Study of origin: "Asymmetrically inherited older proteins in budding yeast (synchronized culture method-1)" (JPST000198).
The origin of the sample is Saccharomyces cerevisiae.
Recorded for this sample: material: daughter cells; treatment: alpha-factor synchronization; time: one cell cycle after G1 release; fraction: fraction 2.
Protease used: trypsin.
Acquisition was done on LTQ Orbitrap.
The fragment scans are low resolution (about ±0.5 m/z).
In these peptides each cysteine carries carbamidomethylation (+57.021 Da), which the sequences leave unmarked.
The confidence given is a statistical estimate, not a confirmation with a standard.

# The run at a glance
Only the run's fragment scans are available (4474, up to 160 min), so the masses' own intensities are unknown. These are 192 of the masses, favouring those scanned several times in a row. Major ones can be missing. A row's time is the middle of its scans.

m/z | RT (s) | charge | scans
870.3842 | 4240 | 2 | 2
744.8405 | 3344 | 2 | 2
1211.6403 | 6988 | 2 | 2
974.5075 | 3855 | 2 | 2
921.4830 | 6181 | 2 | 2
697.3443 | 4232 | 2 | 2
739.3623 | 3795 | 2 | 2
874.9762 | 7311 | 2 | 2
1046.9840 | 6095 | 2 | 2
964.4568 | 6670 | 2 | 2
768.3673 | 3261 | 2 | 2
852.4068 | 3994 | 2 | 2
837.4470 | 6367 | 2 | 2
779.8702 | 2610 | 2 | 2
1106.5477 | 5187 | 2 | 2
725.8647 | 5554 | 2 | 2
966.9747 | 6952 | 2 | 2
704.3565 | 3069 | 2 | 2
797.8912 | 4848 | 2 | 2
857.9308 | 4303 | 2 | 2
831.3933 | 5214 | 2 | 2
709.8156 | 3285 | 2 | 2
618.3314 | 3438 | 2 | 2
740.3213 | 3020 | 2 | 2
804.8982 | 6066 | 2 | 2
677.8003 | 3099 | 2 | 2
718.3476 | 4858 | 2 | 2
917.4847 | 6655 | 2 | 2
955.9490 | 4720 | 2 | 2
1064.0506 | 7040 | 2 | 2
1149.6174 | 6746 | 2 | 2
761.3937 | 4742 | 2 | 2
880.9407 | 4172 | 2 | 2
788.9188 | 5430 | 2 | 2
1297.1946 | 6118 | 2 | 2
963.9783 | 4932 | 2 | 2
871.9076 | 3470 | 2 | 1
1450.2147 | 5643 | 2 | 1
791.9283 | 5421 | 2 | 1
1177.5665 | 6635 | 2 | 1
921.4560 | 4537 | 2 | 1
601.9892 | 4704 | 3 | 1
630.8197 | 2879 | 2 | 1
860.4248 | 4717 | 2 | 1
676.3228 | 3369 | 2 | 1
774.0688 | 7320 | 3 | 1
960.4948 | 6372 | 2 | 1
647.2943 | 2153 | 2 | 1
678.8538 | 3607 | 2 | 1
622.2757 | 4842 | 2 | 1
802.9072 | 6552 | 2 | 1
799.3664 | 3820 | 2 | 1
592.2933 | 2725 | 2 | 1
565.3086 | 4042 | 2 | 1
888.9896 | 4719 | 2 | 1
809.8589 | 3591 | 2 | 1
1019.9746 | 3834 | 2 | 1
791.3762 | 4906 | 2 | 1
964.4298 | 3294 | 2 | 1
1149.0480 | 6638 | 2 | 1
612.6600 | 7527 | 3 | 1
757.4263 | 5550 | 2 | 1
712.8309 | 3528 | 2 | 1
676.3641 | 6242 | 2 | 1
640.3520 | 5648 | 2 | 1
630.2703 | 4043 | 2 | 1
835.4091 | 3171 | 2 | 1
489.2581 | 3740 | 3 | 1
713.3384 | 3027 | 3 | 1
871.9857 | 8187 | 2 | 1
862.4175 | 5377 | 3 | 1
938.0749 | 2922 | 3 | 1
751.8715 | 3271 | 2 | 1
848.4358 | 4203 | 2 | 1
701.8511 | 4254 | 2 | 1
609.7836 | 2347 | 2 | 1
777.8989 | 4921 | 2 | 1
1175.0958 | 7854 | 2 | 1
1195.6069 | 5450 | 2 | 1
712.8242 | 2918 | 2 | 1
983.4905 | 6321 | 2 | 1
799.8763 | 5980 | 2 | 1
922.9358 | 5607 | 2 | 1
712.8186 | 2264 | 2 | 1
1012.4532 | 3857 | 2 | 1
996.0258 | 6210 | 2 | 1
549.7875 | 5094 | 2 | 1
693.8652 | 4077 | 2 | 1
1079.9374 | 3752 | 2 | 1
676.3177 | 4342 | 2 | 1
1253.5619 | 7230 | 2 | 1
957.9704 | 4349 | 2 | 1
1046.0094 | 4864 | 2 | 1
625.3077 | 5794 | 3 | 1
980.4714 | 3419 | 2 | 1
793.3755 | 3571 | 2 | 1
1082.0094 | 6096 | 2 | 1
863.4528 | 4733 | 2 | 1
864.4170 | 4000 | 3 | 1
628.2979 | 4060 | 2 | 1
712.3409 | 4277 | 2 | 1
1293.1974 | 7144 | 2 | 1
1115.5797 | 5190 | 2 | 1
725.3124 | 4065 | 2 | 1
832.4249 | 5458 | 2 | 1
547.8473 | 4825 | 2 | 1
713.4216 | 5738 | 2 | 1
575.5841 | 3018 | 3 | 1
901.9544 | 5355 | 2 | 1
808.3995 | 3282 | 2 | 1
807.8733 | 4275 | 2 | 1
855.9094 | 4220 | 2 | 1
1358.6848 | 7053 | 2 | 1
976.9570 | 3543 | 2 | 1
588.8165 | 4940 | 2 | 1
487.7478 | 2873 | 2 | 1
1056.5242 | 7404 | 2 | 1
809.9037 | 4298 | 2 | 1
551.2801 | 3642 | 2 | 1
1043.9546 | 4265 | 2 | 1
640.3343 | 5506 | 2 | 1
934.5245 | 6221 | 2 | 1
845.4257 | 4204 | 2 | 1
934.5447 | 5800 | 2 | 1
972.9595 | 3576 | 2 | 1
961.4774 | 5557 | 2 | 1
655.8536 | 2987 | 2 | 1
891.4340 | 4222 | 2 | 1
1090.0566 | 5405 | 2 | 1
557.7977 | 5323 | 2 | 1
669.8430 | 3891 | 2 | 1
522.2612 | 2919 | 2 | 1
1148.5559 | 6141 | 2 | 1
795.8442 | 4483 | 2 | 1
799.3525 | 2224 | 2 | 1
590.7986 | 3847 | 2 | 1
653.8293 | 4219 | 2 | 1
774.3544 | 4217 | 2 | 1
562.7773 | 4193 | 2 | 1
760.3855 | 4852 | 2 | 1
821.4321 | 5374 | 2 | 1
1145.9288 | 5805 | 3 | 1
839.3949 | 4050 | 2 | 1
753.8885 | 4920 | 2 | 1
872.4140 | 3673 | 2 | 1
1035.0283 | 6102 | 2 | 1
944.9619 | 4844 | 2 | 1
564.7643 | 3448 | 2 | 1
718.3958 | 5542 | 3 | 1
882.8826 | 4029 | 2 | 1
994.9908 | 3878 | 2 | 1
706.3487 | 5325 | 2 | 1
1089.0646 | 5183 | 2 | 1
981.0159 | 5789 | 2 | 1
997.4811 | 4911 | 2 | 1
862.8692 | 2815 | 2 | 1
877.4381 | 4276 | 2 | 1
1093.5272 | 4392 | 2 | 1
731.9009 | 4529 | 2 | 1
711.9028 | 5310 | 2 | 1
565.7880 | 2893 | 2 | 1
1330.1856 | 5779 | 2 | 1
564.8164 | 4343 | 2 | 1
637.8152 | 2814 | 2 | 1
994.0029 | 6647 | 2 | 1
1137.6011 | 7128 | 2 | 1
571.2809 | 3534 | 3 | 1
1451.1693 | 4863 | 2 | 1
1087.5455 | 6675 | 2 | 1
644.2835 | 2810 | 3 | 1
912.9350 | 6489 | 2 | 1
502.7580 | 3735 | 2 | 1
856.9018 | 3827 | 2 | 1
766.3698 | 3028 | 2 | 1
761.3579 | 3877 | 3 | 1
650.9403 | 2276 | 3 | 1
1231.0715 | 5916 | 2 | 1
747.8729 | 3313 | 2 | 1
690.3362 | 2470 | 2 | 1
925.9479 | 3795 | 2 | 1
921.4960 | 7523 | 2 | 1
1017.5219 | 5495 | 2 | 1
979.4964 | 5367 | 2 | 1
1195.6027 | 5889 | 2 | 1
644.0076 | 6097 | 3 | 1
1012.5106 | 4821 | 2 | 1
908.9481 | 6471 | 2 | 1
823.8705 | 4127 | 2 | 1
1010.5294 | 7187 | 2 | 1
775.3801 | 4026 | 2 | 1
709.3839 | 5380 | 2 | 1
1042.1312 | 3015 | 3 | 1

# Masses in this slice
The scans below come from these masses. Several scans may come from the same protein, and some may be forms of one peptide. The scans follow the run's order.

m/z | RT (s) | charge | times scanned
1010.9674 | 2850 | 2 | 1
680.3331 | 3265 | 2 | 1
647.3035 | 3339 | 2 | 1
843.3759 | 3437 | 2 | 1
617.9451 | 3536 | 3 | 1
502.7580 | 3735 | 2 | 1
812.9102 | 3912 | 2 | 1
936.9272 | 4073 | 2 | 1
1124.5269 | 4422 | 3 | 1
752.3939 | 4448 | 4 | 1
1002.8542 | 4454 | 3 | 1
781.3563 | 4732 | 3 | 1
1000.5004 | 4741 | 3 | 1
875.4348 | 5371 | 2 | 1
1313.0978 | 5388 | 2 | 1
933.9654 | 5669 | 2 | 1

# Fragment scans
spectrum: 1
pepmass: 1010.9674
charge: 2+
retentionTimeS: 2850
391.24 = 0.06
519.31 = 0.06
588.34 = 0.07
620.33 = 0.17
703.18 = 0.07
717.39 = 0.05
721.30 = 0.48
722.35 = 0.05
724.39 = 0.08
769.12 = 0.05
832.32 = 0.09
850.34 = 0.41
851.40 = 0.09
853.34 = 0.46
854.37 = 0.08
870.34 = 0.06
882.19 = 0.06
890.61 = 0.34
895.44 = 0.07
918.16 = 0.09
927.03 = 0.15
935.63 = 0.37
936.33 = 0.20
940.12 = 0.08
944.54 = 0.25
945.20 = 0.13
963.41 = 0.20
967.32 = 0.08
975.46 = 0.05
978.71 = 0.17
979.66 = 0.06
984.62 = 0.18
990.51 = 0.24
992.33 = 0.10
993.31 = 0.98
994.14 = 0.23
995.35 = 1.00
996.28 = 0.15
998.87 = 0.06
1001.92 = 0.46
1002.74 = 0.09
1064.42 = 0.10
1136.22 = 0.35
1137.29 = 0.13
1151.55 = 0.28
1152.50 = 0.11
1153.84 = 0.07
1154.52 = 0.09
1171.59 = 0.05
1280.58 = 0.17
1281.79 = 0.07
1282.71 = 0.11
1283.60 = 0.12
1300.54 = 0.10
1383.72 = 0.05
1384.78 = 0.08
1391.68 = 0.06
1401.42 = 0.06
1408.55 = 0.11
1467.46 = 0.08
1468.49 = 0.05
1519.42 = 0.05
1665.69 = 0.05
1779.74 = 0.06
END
Peptide call: QINEQQESTLETTQKED 99%
Source protein: ARF3-interacting protein 1 (AFI1, Q99222)
Assignments: 721.30 y6, 853.34 b7-NH3, 1001.92 precursor-H2O²⁺, 850.34 y7, 935.63 b16-H2O²⁺, 890.61 y15²⁺, 1151.55 y10, 944.54 b16²⁺, 963.41 y8, 620.33 y5, 1280.58 y11, 1283.60 b11-NH3, 1152.50 y10 isotope, 1408.55 y12, 1282.71 b11-H2O, 1300.54 b11, 1064.42 y9, 832.32 y7-H2O, 851.40 y7 isotope, 1154.52 b10-NH3, 724.39 b6-NH3, 854.37 b7-NH3 isotope, 870.34 b7, 1391.68 y12-NH3, 391.24 y3, 1779.74 y15, 519.31 y4, 1171.59 b10, 1383.72 b12-H2O, 722.35 y6 isotope, 1665.69 y14, 769.12 y13²⁺

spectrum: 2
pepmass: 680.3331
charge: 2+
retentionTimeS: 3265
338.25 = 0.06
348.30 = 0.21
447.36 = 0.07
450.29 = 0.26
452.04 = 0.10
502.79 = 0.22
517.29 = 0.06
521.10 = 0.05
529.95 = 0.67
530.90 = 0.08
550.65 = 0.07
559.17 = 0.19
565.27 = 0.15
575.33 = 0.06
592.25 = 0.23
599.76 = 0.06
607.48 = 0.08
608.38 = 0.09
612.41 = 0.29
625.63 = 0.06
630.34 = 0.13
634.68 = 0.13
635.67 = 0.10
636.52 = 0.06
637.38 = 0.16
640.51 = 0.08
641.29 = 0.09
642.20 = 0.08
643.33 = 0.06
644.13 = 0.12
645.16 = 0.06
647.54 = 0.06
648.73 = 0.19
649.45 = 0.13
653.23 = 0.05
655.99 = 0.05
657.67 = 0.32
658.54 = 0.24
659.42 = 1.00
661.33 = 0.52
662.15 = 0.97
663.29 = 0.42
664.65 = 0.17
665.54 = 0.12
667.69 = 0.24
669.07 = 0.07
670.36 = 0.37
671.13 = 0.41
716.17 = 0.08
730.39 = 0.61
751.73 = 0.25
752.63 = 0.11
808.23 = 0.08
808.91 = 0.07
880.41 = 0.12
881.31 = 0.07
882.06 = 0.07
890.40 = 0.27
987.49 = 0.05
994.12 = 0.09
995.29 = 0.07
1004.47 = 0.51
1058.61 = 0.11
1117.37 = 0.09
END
Peptide call: ELINCAPDVNSK 99%
Source protein: tRNA wybutosine-synthesizing protein 3 (TYW3, P53177)
Assignments: 659.42 y6, 730.39 y7, 1004.47 y9, 671.13 precursor-H2O²⁺, 890.40 y8, 502.79 y9²⁺, 348.30 y3, 630.34 b5, 447.36 y4, 338.25 b3-H2O, 987.49 y9-NH3

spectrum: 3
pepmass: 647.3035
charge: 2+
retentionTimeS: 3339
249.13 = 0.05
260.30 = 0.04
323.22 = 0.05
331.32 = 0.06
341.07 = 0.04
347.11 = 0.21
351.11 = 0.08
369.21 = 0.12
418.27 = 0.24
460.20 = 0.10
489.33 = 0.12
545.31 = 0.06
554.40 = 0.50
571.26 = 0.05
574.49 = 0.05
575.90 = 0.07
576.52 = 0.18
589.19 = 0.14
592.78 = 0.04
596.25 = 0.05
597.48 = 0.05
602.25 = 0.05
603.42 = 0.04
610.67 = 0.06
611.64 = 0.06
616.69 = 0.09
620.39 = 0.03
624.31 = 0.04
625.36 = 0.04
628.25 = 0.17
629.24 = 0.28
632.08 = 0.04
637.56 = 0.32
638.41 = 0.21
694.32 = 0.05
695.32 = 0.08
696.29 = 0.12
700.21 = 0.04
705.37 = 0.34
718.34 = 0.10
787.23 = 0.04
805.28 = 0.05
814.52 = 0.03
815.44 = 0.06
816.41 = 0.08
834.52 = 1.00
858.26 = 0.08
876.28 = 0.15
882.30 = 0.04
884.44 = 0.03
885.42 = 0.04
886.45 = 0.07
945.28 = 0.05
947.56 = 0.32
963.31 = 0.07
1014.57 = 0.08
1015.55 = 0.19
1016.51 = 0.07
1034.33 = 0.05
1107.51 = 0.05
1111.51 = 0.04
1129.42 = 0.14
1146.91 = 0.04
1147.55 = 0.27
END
Peptide call: ADCIEESASALK 99%
Source protein: Probable GTPase-activating protein GYL1 (GYL1, Q04322)
Assignments: 834.52 y8, 554.40 y10²⁺, 705.37 y7, 947.56 y9, 1147.55 b11, 418.27 y4, 347.11 b3, 576.52 y6, 876.28 b8, 1129.42 b11-H2O, 589.19 b5, 489.33 y5, 460.20 b4, 718.34 b6, 858.26 b8-H2O, 816.41 y8-H2O, 963.31 b9, 331.32 y3, 805.28 b7, 945.28 b9-H2O, 1034.33 b10, 1107.51 y10, 571.26 b5-H2O, 700.21 b6-H2O, 787.23 b7-H2O, 260.30 y2

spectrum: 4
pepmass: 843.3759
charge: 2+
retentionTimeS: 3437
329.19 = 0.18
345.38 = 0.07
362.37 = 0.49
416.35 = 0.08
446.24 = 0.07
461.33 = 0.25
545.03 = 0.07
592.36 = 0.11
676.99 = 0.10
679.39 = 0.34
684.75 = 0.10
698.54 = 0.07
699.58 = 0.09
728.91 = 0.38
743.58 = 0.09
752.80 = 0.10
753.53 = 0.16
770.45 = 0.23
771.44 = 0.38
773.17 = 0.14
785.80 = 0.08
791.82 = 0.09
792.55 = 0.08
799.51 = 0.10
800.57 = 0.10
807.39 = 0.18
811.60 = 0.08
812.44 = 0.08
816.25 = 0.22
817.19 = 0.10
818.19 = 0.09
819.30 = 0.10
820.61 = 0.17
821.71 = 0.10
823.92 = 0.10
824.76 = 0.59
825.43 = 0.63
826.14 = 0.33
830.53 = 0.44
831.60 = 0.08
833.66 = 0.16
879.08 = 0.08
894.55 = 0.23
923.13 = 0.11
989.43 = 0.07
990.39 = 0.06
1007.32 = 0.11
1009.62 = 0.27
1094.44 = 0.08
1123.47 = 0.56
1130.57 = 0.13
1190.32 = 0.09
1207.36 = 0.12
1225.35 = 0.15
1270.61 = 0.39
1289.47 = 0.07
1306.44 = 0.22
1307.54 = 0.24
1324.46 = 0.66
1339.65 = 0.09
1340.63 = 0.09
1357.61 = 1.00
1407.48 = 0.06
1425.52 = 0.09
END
Peptide call: NDVSFNDSQSMVTNK 99%
Source protein: Protein MLP2 (MLP2, P40457)
Assignments: 1357.61 y12, 1324.46 b12, 1123.47 y10, 362.37 y3, 1270.61 y11, 728.91 y13²⁺, 679.39 y6, 1009.62 y9, 461.33 y4, 1307.54 b12-NH3, 894.55 y8, 1306.44 b12-H2O, 329.19 b3, 807.39 y7, 1225.35 b11, 1207.36 b11-H2O, 592.36 y5, 1007.32 b9, 1340.63 y12-NH3, 1339.65 y12-H2O, 1425.52 b13, 416.35 b4, 1094.44 b10, 792.55 b7, 545.03 b5-H2O, 345.38 y3-NH3, 989.43 b9-H2O, 1407.48 b13-H2O

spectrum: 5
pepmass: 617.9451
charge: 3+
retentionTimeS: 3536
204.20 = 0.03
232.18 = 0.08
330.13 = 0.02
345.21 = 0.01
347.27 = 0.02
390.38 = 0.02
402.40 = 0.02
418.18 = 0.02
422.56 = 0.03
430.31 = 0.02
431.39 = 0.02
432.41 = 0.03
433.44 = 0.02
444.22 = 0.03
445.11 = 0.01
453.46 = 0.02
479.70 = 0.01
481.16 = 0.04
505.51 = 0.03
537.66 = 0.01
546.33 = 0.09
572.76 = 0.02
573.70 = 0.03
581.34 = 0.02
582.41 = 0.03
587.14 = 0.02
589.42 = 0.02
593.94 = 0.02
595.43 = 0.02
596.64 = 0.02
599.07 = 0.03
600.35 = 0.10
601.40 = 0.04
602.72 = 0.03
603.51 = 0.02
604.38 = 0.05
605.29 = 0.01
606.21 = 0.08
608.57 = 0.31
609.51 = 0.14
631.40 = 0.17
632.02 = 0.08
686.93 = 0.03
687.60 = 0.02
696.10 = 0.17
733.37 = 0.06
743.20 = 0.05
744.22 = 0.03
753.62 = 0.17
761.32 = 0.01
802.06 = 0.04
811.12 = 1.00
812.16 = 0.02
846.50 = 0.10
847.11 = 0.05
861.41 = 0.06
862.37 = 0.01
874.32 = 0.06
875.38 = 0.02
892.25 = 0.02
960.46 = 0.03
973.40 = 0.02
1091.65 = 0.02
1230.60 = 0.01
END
Peptide call: CADDEGIMVQEVDSKR 99%
Source protein: Ribosome biogenesis protein TSR1 (TSR1, Q07381)
Assignments: 811.12 y14²⁺, 753.62 y13²⁺, 631.40 y11²⁺, 696.10 y12²⁺, 846.50 y15²⁺, 546.33 y9²⁺, 232.18 b2, 733.37 y6, 861.41 y7, 874.32 b8-H2O, 743.20 b7-H2O, 604.38 y5, 960.46 y8, 686.93 y12-H2O²⁺, 744.22 b7-H2O isotope, 602.72 y10²⁺, 390.38 y3, 431.39 y7²⁺, 1091.65 y9, 973.40 b9-H2O, 892.25 b8, 875.38 b8-H2O isotope, 605.29 y5 isotope, 862.37 y7 isotope

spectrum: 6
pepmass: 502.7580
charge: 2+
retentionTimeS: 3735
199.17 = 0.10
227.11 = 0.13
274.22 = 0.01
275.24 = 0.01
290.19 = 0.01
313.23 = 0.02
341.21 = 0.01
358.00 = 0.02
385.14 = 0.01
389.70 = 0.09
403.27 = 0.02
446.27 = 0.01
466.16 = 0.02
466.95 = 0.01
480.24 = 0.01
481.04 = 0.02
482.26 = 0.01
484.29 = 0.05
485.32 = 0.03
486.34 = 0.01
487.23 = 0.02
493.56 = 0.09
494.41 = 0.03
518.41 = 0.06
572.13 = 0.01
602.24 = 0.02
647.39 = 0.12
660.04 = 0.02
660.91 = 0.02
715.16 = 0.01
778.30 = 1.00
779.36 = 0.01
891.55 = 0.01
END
Peptide call: LIMEDIDR 99%
Source protein: Cell division control protein 11 (CDC11, P32458)
Assignments: 778.30 y6, 227.11 b2, 647.39 y5, 199.17 a2, 493.56 precursor-H2O²⁺, 389.70 y6²⁺, 518.41 y4, 403.27 y3, 487.23 b4, 779.36 y6 isotope

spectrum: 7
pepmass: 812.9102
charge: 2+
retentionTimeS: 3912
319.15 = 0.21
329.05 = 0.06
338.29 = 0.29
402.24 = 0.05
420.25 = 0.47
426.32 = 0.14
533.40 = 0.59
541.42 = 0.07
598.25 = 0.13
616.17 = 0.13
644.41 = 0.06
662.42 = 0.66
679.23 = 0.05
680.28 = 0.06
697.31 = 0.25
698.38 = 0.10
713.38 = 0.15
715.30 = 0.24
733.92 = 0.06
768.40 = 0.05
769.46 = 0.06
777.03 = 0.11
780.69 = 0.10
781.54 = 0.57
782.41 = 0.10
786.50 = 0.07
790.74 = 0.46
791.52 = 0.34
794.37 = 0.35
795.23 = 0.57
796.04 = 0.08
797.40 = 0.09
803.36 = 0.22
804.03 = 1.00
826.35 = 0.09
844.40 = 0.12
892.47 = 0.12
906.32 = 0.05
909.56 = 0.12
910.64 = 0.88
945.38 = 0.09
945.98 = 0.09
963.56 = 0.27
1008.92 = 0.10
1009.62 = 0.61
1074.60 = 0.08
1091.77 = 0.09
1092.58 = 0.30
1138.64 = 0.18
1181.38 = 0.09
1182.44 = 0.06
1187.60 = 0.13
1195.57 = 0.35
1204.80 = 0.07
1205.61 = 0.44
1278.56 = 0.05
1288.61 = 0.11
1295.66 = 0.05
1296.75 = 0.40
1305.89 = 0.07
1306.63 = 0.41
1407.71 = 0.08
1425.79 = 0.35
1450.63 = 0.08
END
Peptide call: AQETGEVELEITGSR(+6) 99%
Source protein: Protein SCP160 (SCP160, P06105)
Assignments: 804.03 precursor-H2O²⁺, 910.64 y8, 1009.62 y9, 781.54 y7, 1296.75 y12, 1195.57 y11, 1425.79 y13, 697.31 b7-H2O, 715.30 b7, 1138.64 y10, 713.38 y13²⁺, 426.32 y4, 598.25 b6-H2O or y11²⁺, 844.40 b8, 892.47 y8-H2O, 782.41 y7 isotope, 826.35 b8-H2O, 1407.71 y13-H2O, 329.05 b3, 768.40 y14-H2O²⁺, 402.24 a4

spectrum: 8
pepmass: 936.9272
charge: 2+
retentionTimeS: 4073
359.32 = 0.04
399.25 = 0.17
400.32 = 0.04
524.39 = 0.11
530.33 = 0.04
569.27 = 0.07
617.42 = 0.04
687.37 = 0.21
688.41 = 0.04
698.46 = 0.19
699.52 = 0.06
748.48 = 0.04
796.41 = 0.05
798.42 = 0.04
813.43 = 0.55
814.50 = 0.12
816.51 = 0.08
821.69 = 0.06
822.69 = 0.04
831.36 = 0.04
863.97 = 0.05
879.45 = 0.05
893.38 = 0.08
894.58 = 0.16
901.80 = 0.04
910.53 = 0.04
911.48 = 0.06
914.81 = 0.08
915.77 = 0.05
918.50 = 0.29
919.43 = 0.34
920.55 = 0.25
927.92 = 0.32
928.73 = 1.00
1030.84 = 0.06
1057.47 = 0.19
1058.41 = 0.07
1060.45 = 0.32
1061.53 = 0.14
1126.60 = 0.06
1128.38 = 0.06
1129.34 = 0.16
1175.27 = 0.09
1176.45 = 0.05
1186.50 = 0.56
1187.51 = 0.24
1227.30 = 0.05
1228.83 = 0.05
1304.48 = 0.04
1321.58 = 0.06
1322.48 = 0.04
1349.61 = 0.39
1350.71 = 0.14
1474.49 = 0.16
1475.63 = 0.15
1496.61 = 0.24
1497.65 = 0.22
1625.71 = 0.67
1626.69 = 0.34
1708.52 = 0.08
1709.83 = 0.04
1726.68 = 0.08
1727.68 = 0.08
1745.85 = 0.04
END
Peptide call: RIEGIEDDEEYFETK 99%
Source protein: Uncharacterized protein YOR238W (YOR238W, Q08634)
Assignments: 1625.71 b13, 1186.50 b10, 813.43 b7, 1349.61 b11, 1626.69 b13 isotope, 927.92 precursor-H2O²⁺, 1060.45 y8, 1496.61 b12, 1187.51 b10 isotope, 1497.65 b12 isotope, 687.37 y5, 1057.47 b9, 698.46 b6, 399.25 b3, 1474.49 y12, 1475.63 y12 isotope, 1350.71 b11 isotope, 1061.53 y8 isotope, 814.50 b7 isotope, 524.39 y4, 1727.68 b14 isotope, 816.51 y6, 1726.68 b14, 1058.41 b9 isotope, 569.27 b5, 699.52 b6 isotope, 1321.58 a11, 911.48 b8-NH3, 796.41 b7-NH3, 863.97 b14²⁺, 1709.83 b14-NH3, 688.41 y5 isotope, 1304.48 y10, 359.32 y3-H2O, 400.32 b3 isotope, 910.53 b8-H2O, 798.42 y6-H2O

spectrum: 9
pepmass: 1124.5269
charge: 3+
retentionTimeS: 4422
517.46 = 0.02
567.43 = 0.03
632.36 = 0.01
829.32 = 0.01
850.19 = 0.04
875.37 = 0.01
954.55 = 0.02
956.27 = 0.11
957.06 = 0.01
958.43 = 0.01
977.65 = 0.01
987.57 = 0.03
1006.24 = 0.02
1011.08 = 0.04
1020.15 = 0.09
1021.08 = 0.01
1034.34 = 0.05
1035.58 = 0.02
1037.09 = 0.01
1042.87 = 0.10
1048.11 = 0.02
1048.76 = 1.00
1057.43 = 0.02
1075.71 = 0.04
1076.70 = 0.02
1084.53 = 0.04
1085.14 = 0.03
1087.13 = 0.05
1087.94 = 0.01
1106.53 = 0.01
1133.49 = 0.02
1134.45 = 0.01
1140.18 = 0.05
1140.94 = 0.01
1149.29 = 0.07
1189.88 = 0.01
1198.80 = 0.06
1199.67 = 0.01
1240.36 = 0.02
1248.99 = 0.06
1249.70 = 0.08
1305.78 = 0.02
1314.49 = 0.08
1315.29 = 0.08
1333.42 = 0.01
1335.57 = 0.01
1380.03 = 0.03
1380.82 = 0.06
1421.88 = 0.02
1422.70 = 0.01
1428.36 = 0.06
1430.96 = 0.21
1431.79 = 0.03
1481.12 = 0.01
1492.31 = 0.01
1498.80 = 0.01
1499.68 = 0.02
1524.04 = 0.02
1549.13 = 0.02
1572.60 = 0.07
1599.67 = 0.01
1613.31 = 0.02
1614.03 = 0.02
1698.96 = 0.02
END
Peptide call: IDPSVTMMTVEEKPDVTYSDVGGCKDQIEK 99%
Source protein: 26S proteasome regulatory subunit 7 homolog (RPT1, P33299)
Assignments: 1048.76 y28³⁺, 1430.96 y25²⁺, 956.27 y17²⁺, 1042.87 y28-H2O³⁺, 1020.15 y18²⁺, 1314.49 y23²⁺, 1572.60 y28²⁺, 1149.29 y20²⁺, 1428.36 b26²⁺, 1087.13 y29³⁺, 1140.18 y20-H2O²⁺, 1075.71 b10, 850.19 y15²⁺, 1084.53 y19²⁺, 987.57 y26³⁺, 1421.88 y25-H2O²⁺, 517.46 y4, 1240.36 y22-H2O²⁺, 1524.04 y27²⁺, 1076.70 b10 isotope

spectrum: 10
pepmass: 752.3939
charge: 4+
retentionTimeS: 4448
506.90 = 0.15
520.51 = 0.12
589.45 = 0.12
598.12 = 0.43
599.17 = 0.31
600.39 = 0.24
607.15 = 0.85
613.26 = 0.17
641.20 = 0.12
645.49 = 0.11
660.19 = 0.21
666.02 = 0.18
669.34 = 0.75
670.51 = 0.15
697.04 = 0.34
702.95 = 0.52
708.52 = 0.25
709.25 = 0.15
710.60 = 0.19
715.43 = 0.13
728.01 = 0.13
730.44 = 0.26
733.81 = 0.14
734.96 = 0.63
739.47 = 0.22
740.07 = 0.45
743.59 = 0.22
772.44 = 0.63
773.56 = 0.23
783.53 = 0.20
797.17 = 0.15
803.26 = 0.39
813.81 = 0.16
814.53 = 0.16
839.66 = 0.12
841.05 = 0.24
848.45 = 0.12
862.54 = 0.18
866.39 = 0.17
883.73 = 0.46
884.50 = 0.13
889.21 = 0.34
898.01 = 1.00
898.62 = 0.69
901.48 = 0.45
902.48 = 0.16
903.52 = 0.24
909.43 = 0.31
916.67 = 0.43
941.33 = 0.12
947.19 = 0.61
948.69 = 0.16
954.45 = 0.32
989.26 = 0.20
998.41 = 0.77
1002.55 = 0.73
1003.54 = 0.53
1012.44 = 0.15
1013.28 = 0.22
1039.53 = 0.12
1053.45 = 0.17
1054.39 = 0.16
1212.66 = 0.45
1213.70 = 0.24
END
Peptide call: APLEDDDKKPDDDKIVPLTEGDIQVLK 99%
Source protein: 26S proteasome regulatory subunit 7 homolog (RPT1, P33299)
Assignments: 898.01 b16²⁺, 998.41 y18²⁺, 669.34 b18³⁺, 1002.55 y9, 772.44 y7, 1003.54 y9 isotope, 702.95 b19³⁺, 901.48 y8, 1212.66 y11, 916.67 b25³⁺, 803.26 b22³⁺, 954.45 b26³⁺, 909.43 y24³⁺, 1213.70 y11 isotope, 773.56 y7 isotope, 666.02 y18³⁺, 613.26 a6 or b11²⁺, 866.39 b8-H2O or y23³⁺, 902.48 y8 isotope, 506.90 b9²⁺, 1012.44 b9, 728.01 b13²⁺, 715.43 y6, 641.20 b6, 848.45 b15²⁺

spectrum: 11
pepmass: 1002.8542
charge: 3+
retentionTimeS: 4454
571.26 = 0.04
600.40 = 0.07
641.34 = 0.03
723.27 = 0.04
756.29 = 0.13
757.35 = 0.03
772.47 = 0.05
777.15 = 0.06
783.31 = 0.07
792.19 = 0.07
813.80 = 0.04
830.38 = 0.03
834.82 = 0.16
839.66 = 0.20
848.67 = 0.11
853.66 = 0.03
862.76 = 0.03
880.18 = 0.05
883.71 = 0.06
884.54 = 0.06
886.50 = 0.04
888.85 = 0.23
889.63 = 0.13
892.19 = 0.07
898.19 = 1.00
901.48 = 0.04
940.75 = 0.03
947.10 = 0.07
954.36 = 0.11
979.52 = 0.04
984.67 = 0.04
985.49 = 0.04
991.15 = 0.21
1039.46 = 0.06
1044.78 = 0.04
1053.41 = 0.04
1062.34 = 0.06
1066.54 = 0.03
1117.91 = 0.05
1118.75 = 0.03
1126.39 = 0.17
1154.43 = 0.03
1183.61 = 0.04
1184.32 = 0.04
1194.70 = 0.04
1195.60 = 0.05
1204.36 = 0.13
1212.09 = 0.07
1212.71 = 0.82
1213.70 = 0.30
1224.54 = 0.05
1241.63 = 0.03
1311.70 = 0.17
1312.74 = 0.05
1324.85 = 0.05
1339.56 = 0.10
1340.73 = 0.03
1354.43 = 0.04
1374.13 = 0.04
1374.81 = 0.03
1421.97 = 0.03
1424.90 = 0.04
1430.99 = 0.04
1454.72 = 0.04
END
Same neutral mass as scan 10, at another charge and at about the same time. Shared peaks include scan 10's b6, b15²⁺, b16²⁺, b26³⁺, y7, y8 and y11.
Peptide call: APLEDDDKKPDDDKIVPLTEGDIQVLK 99%
Source protein: 26S proteasome regulatory subunit 7 homolog (RPT1, P33299)
Assignments: 898.19 b16²⁺, 1212.71 y11, 1213.70 y11 isotope, 888.85 b16-H2O²⁺, 839.66 b15-H2O²⁺, 1311.70 y12, 1126.39 y20²⁺, 834.82 y15²⁺, 756.29 b7, 1204.36 b22²⁺, 848.67 b15²⁺, 954.36 b26³⁺, 1339.56 b12, 600.40 y5, 892.19 y16²⁺, 777.15 y14²⁺, 1312.74 y12 isotope, 1224.54 b11, 772.47 y7, 1454.72 b13, 901.48 y8, 1374.13 b25²⁺, 1194.70 y11-H2O, 1424.90 y13, 985.49 y9-NH3, 1183.61 y21²⁺, 757.35 b7 isotope, 641.34 b6, 1340.73 b12 isotope

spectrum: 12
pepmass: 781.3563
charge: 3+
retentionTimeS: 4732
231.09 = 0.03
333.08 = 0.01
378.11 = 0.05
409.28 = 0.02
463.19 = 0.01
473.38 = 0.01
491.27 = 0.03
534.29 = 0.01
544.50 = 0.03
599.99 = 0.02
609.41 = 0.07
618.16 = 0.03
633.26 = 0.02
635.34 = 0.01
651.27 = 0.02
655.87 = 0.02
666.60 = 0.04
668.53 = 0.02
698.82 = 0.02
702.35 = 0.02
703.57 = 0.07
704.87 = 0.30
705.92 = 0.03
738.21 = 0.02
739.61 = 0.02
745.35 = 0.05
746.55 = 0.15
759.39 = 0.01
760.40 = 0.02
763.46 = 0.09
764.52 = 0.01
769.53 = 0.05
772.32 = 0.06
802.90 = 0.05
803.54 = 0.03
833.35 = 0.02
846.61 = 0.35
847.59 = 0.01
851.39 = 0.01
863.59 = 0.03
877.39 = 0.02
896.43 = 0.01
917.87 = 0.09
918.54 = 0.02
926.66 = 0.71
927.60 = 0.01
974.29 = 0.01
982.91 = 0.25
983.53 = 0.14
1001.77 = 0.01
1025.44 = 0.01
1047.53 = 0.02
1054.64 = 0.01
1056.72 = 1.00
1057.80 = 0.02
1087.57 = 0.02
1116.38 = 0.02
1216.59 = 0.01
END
Peptide call: TEFLCSLCDEPLVEDDSGKK 99%
Source protein: Transcription initiation factor IIE subunit alpha (TFA1, P36100)
Assignments: 1056.72 y18²⁺, 926.66 y16²⁺, 846.61 y15²⁺, 704.87 y18³⁺, 982.91 y17²⁺, 746.55 y13²⁺, 917.87 y16-NH3²⁺ or y16-H2O²⁺, 802.90 y14²⁺, 378.11 b3, 666.60 y12²⁺, 618.16 y16³⁺, 231.09 b2, 491.27 b4, 544.50 y10²⁺, 633.26 b5-H2O, 738.21 b6, 1087.57 y10

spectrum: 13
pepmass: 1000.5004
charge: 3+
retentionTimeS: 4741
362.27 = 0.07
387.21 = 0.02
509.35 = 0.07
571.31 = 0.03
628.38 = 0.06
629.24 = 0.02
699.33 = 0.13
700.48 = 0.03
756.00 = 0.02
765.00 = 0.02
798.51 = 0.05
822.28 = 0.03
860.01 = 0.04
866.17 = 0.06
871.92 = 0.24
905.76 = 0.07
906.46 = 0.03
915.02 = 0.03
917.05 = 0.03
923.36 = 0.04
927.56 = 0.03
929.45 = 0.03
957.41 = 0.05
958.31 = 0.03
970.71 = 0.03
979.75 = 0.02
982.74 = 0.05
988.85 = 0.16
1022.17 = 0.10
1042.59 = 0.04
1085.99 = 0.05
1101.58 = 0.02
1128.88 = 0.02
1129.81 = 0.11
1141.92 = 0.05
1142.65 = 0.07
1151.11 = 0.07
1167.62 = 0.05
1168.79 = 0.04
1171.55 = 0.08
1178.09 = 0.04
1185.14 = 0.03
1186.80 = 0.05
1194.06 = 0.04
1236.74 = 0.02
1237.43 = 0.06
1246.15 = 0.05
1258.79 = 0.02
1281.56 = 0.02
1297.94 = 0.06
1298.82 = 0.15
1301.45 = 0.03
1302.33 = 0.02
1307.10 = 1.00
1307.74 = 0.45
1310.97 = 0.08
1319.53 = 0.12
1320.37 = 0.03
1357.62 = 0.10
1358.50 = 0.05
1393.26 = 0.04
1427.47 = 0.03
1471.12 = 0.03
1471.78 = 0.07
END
Peptide call: VDATPEESK(+6)PINLQNGEEDEVALFSQK(+6) 99%
Source protein: Nucleoporin NUP2 (NUP2, P32499)
Assignments: 1307.10 y23²⁺, 871.92 y23³⁺, 1298.82 y23-NH3²⁺, 699.33 y6, 1129.81 y20²⁺, 1357.62 y12, 1171.55 y10, 1151.11 b21²⁺, 1471.78 y13, 628.38 y5, 798.51 y7, 1358.50 y12 isotope, 1085.99 y19²⁺, 1393.26 y25²⁺, 1042.59 y9, 1194.06 y21²⁺, 915.02 b17²⁺, 927.56 y8, 700.48 y6 isotope, 629.24 y5 isotope, 387.21 b4, 1258.79 y22²⁺, 765.00 b14²⁺, 1101.58 b20²⁺

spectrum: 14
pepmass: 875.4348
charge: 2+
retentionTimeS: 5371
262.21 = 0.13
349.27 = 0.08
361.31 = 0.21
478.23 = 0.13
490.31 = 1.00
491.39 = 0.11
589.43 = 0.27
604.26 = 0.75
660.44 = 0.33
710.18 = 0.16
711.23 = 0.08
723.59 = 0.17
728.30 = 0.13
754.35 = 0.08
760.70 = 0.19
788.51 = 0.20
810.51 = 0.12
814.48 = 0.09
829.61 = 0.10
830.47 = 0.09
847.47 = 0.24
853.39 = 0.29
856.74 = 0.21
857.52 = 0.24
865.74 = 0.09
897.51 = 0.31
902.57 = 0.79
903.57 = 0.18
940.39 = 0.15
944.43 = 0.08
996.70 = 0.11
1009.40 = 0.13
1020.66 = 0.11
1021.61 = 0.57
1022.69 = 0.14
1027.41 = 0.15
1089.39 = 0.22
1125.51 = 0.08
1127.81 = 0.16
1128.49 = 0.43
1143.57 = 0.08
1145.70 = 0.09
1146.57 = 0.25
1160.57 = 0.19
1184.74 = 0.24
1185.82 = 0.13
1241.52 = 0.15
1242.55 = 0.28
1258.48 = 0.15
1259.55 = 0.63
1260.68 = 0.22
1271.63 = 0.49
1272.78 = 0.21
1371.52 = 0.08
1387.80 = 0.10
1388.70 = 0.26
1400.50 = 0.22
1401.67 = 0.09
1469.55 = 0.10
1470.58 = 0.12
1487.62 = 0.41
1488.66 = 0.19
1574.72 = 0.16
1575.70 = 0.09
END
Peptide call: DFQSYIVSSLPGSTDK(+6) 45%
Source protein: Cytochrome b-c1 complex subunit 1, mitochondrial (COR1, P07256), if the peptide is right
Assignments: 1487.62 y14, 897.51 y9, 853.39 b7, 1488.66 y14 isotope, 723.59 y7, 1027.41 b9, 940.39 b8, 478.23 b4, 1009.40 b9-H2O, 810.51 y8, 996.70 y10, 754.35 b6

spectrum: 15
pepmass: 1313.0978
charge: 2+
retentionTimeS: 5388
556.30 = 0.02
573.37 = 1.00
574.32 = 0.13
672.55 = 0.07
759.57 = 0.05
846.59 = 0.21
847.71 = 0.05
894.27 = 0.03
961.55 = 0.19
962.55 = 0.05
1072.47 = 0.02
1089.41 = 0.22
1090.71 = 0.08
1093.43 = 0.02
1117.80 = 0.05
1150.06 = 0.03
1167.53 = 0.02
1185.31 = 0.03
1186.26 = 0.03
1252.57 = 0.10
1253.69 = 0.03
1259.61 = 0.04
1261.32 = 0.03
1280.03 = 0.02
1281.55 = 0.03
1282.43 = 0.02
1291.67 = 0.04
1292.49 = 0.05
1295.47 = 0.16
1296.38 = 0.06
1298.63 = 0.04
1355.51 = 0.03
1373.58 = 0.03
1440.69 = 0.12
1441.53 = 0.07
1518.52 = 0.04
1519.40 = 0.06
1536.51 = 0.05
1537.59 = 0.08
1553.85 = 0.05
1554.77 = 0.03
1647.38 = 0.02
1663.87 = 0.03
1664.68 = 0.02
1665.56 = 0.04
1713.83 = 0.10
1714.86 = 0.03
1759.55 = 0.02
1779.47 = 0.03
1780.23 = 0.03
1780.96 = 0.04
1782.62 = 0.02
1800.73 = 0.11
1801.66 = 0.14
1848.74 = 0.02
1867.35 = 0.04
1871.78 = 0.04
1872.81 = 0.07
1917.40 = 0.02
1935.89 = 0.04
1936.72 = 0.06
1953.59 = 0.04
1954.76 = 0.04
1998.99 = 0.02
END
Peptide call: IYDQSFASCLMGYQDSSVPSTIR 99%
Source protein: Protein EMP47 (EMP47, P43555)
Assignments: 573.37 y5, 1089.41 y10, 846.59 y8, 961.55 y9, 1801.66 y16 isotope, 574.32 y5 isotope, 1440.69 y13, 1800.73 y16, 1713.83 y15, 1252.57 y11, 672.55 y6, 1441.53 y13 isotope, 1936.72 b17-NH3, 847.71 y8 isotope, 759.57 y7, 962.55 y9 isotope, 1553.85 y14, 1291.67 y12-H2O, 1298.63 b11-H2O, 1935.89 b17-H2O, 1871.78 y17, 1714.86 y15 isotope, 1373.58 b12, 1554.77 y14 isotope, 1253.69 y11 isotope, 1355.51 b12-H2O, 556.30 y5-NH3, 1848.74 b16-H2O, 1167.53 b10-H2O

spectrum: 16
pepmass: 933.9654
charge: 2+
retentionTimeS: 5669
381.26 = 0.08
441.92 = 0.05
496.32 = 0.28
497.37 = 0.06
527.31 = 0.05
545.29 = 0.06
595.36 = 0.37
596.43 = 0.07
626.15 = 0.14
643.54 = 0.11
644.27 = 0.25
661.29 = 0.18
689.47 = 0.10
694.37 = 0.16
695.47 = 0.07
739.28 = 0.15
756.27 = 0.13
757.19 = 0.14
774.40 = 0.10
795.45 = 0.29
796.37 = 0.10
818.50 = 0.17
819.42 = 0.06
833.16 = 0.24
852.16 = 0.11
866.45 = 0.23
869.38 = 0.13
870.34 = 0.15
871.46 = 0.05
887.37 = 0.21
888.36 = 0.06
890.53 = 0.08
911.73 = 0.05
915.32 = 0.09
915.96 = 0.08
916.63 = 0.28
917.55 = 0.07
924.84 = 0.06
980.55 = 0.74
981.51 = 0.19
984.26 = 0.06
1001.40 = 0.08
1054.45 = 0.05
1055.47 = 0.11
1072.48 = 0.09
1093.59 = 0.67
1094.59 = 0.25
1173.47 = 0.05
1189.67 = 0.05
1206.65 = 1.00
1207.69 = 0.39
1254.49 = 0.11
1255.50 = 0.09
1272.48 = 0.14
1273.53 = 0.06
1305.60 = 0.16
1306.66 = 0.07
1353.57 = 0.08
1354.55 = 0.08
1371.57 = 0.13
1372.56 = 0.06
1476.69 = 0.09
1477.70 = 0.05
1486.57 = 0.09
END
Peptide call: SDGMGNVLLNATVVDSFK 99%
Source protein: Nucleoporin NUP2 (NUP2, P32499)
Assignments: 1206.65 y11, 980.55 y9, 1093.59 y10, 1207.69 y11 isotope, 595.36 y5, 795.45 y7, 496.32 y4, 1094.59 y10 isotope, 644.27 b7-NH3, 833.16 y16²⁺, 866.45 y8, 887.37 b9, 981.51 y9 isotope, 661.29 b7, 694.37 y6, 1305.60 y12, 870.34 b9-NH3, 757.19 b8-NH3, 1272.48 b13, 756.27 b8-H2O, 869.38 b9-H2O, 1371.57 b14, 1055.47 b11-NH3, 774.40 b8, 796.37 y7 isotope, 1486.57 b15, 1072.48 b11, 1476.69 y14, 381.26 y3, 890.53 y17²⁺, 1001.40 b10, 1306.66 y12 isotope, 695.47 y6 isotope, 596.43 y5 isotope, 1273.53 b13 isotope, 888.36 b9 isotope, 497.37 y4 isotope, 545.29 b6-NH3, 1372.56 b14 isotope, 1477.70 y14 isotope, 1173.47 b12, 871.46 b9-NH3 isotope, 1189.67 y11-NH3, 1054.45 b11-H2O

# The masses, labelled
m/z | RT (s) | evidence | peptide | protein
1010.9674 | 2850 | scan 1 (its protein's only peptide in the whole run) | QINEQQESTLETTQKED | AFI1 (rests on one peptide)
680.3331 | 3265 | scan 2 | ELINCAPDVNSK | TYW3
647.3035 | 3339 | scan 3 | ADCIEESASALK | GYL1
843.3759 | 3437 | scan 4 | NDVSFNDSQSMVTNK | MLP2
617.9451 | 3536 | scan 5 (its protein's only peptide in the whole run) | CADDEGIMVQEVDSKR | TSR1 (rests on one peptide)
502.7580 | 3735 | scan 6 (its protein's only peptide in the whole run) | LIMEDIDR | CDC11 (rests on one peptide)
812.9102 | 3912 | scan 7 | AQETGEVELEITGSR(+6) | SCP160
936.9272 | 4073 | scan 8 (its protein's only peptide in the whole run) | RIEGIEDDEEYFETK | YOR238W (rests on one peptide)
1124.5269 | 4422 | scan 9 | IDPSVTMMTVEEKPDVTYSDVGGCKDQIEK | RPT1
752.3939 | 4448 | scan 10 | APLEDDDKKPDDDKIVPLTEGDIQVLK | RPT1
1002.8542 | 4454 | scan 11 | APLEDDDKKPDDDKIVPLTEGDIQVLK | RPT1
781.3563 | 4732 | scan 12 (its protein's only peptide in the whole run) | TEFLCSLCDEPLVEDDSGKK | TFA1 (rests on one peptide)
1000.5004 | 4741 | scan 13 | VDATPEESK(+6)PINLQNGEEDEVALFSQK(+6) | NUP2
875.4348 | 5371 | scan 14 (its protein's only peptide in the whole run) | DFQSYIVSSLPGSTDK(+6) (only a guess) | COR1, if the peptide is right (rests on one peptide)
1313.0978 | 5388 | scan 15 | IYDQSFASCLMGYQDSSVPSTIR | EMP47
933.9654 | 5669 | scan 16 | SDGMGNVLLNATVVDSFK | NUP2

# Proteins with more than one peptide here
- Scans 9, 10 and 11: 2 peptides of 26S proteasome regulatory subunit 7 homolog (RPT1, P33299). These scans cover residues 12-38 and 191-220 of its 467 residues.
- Scans 13 and 16: 2 peptides of Nucleoporin NUP2 (NUP2, P32499). These scans cover residues 587-613 and 652-669 of its 720 residues.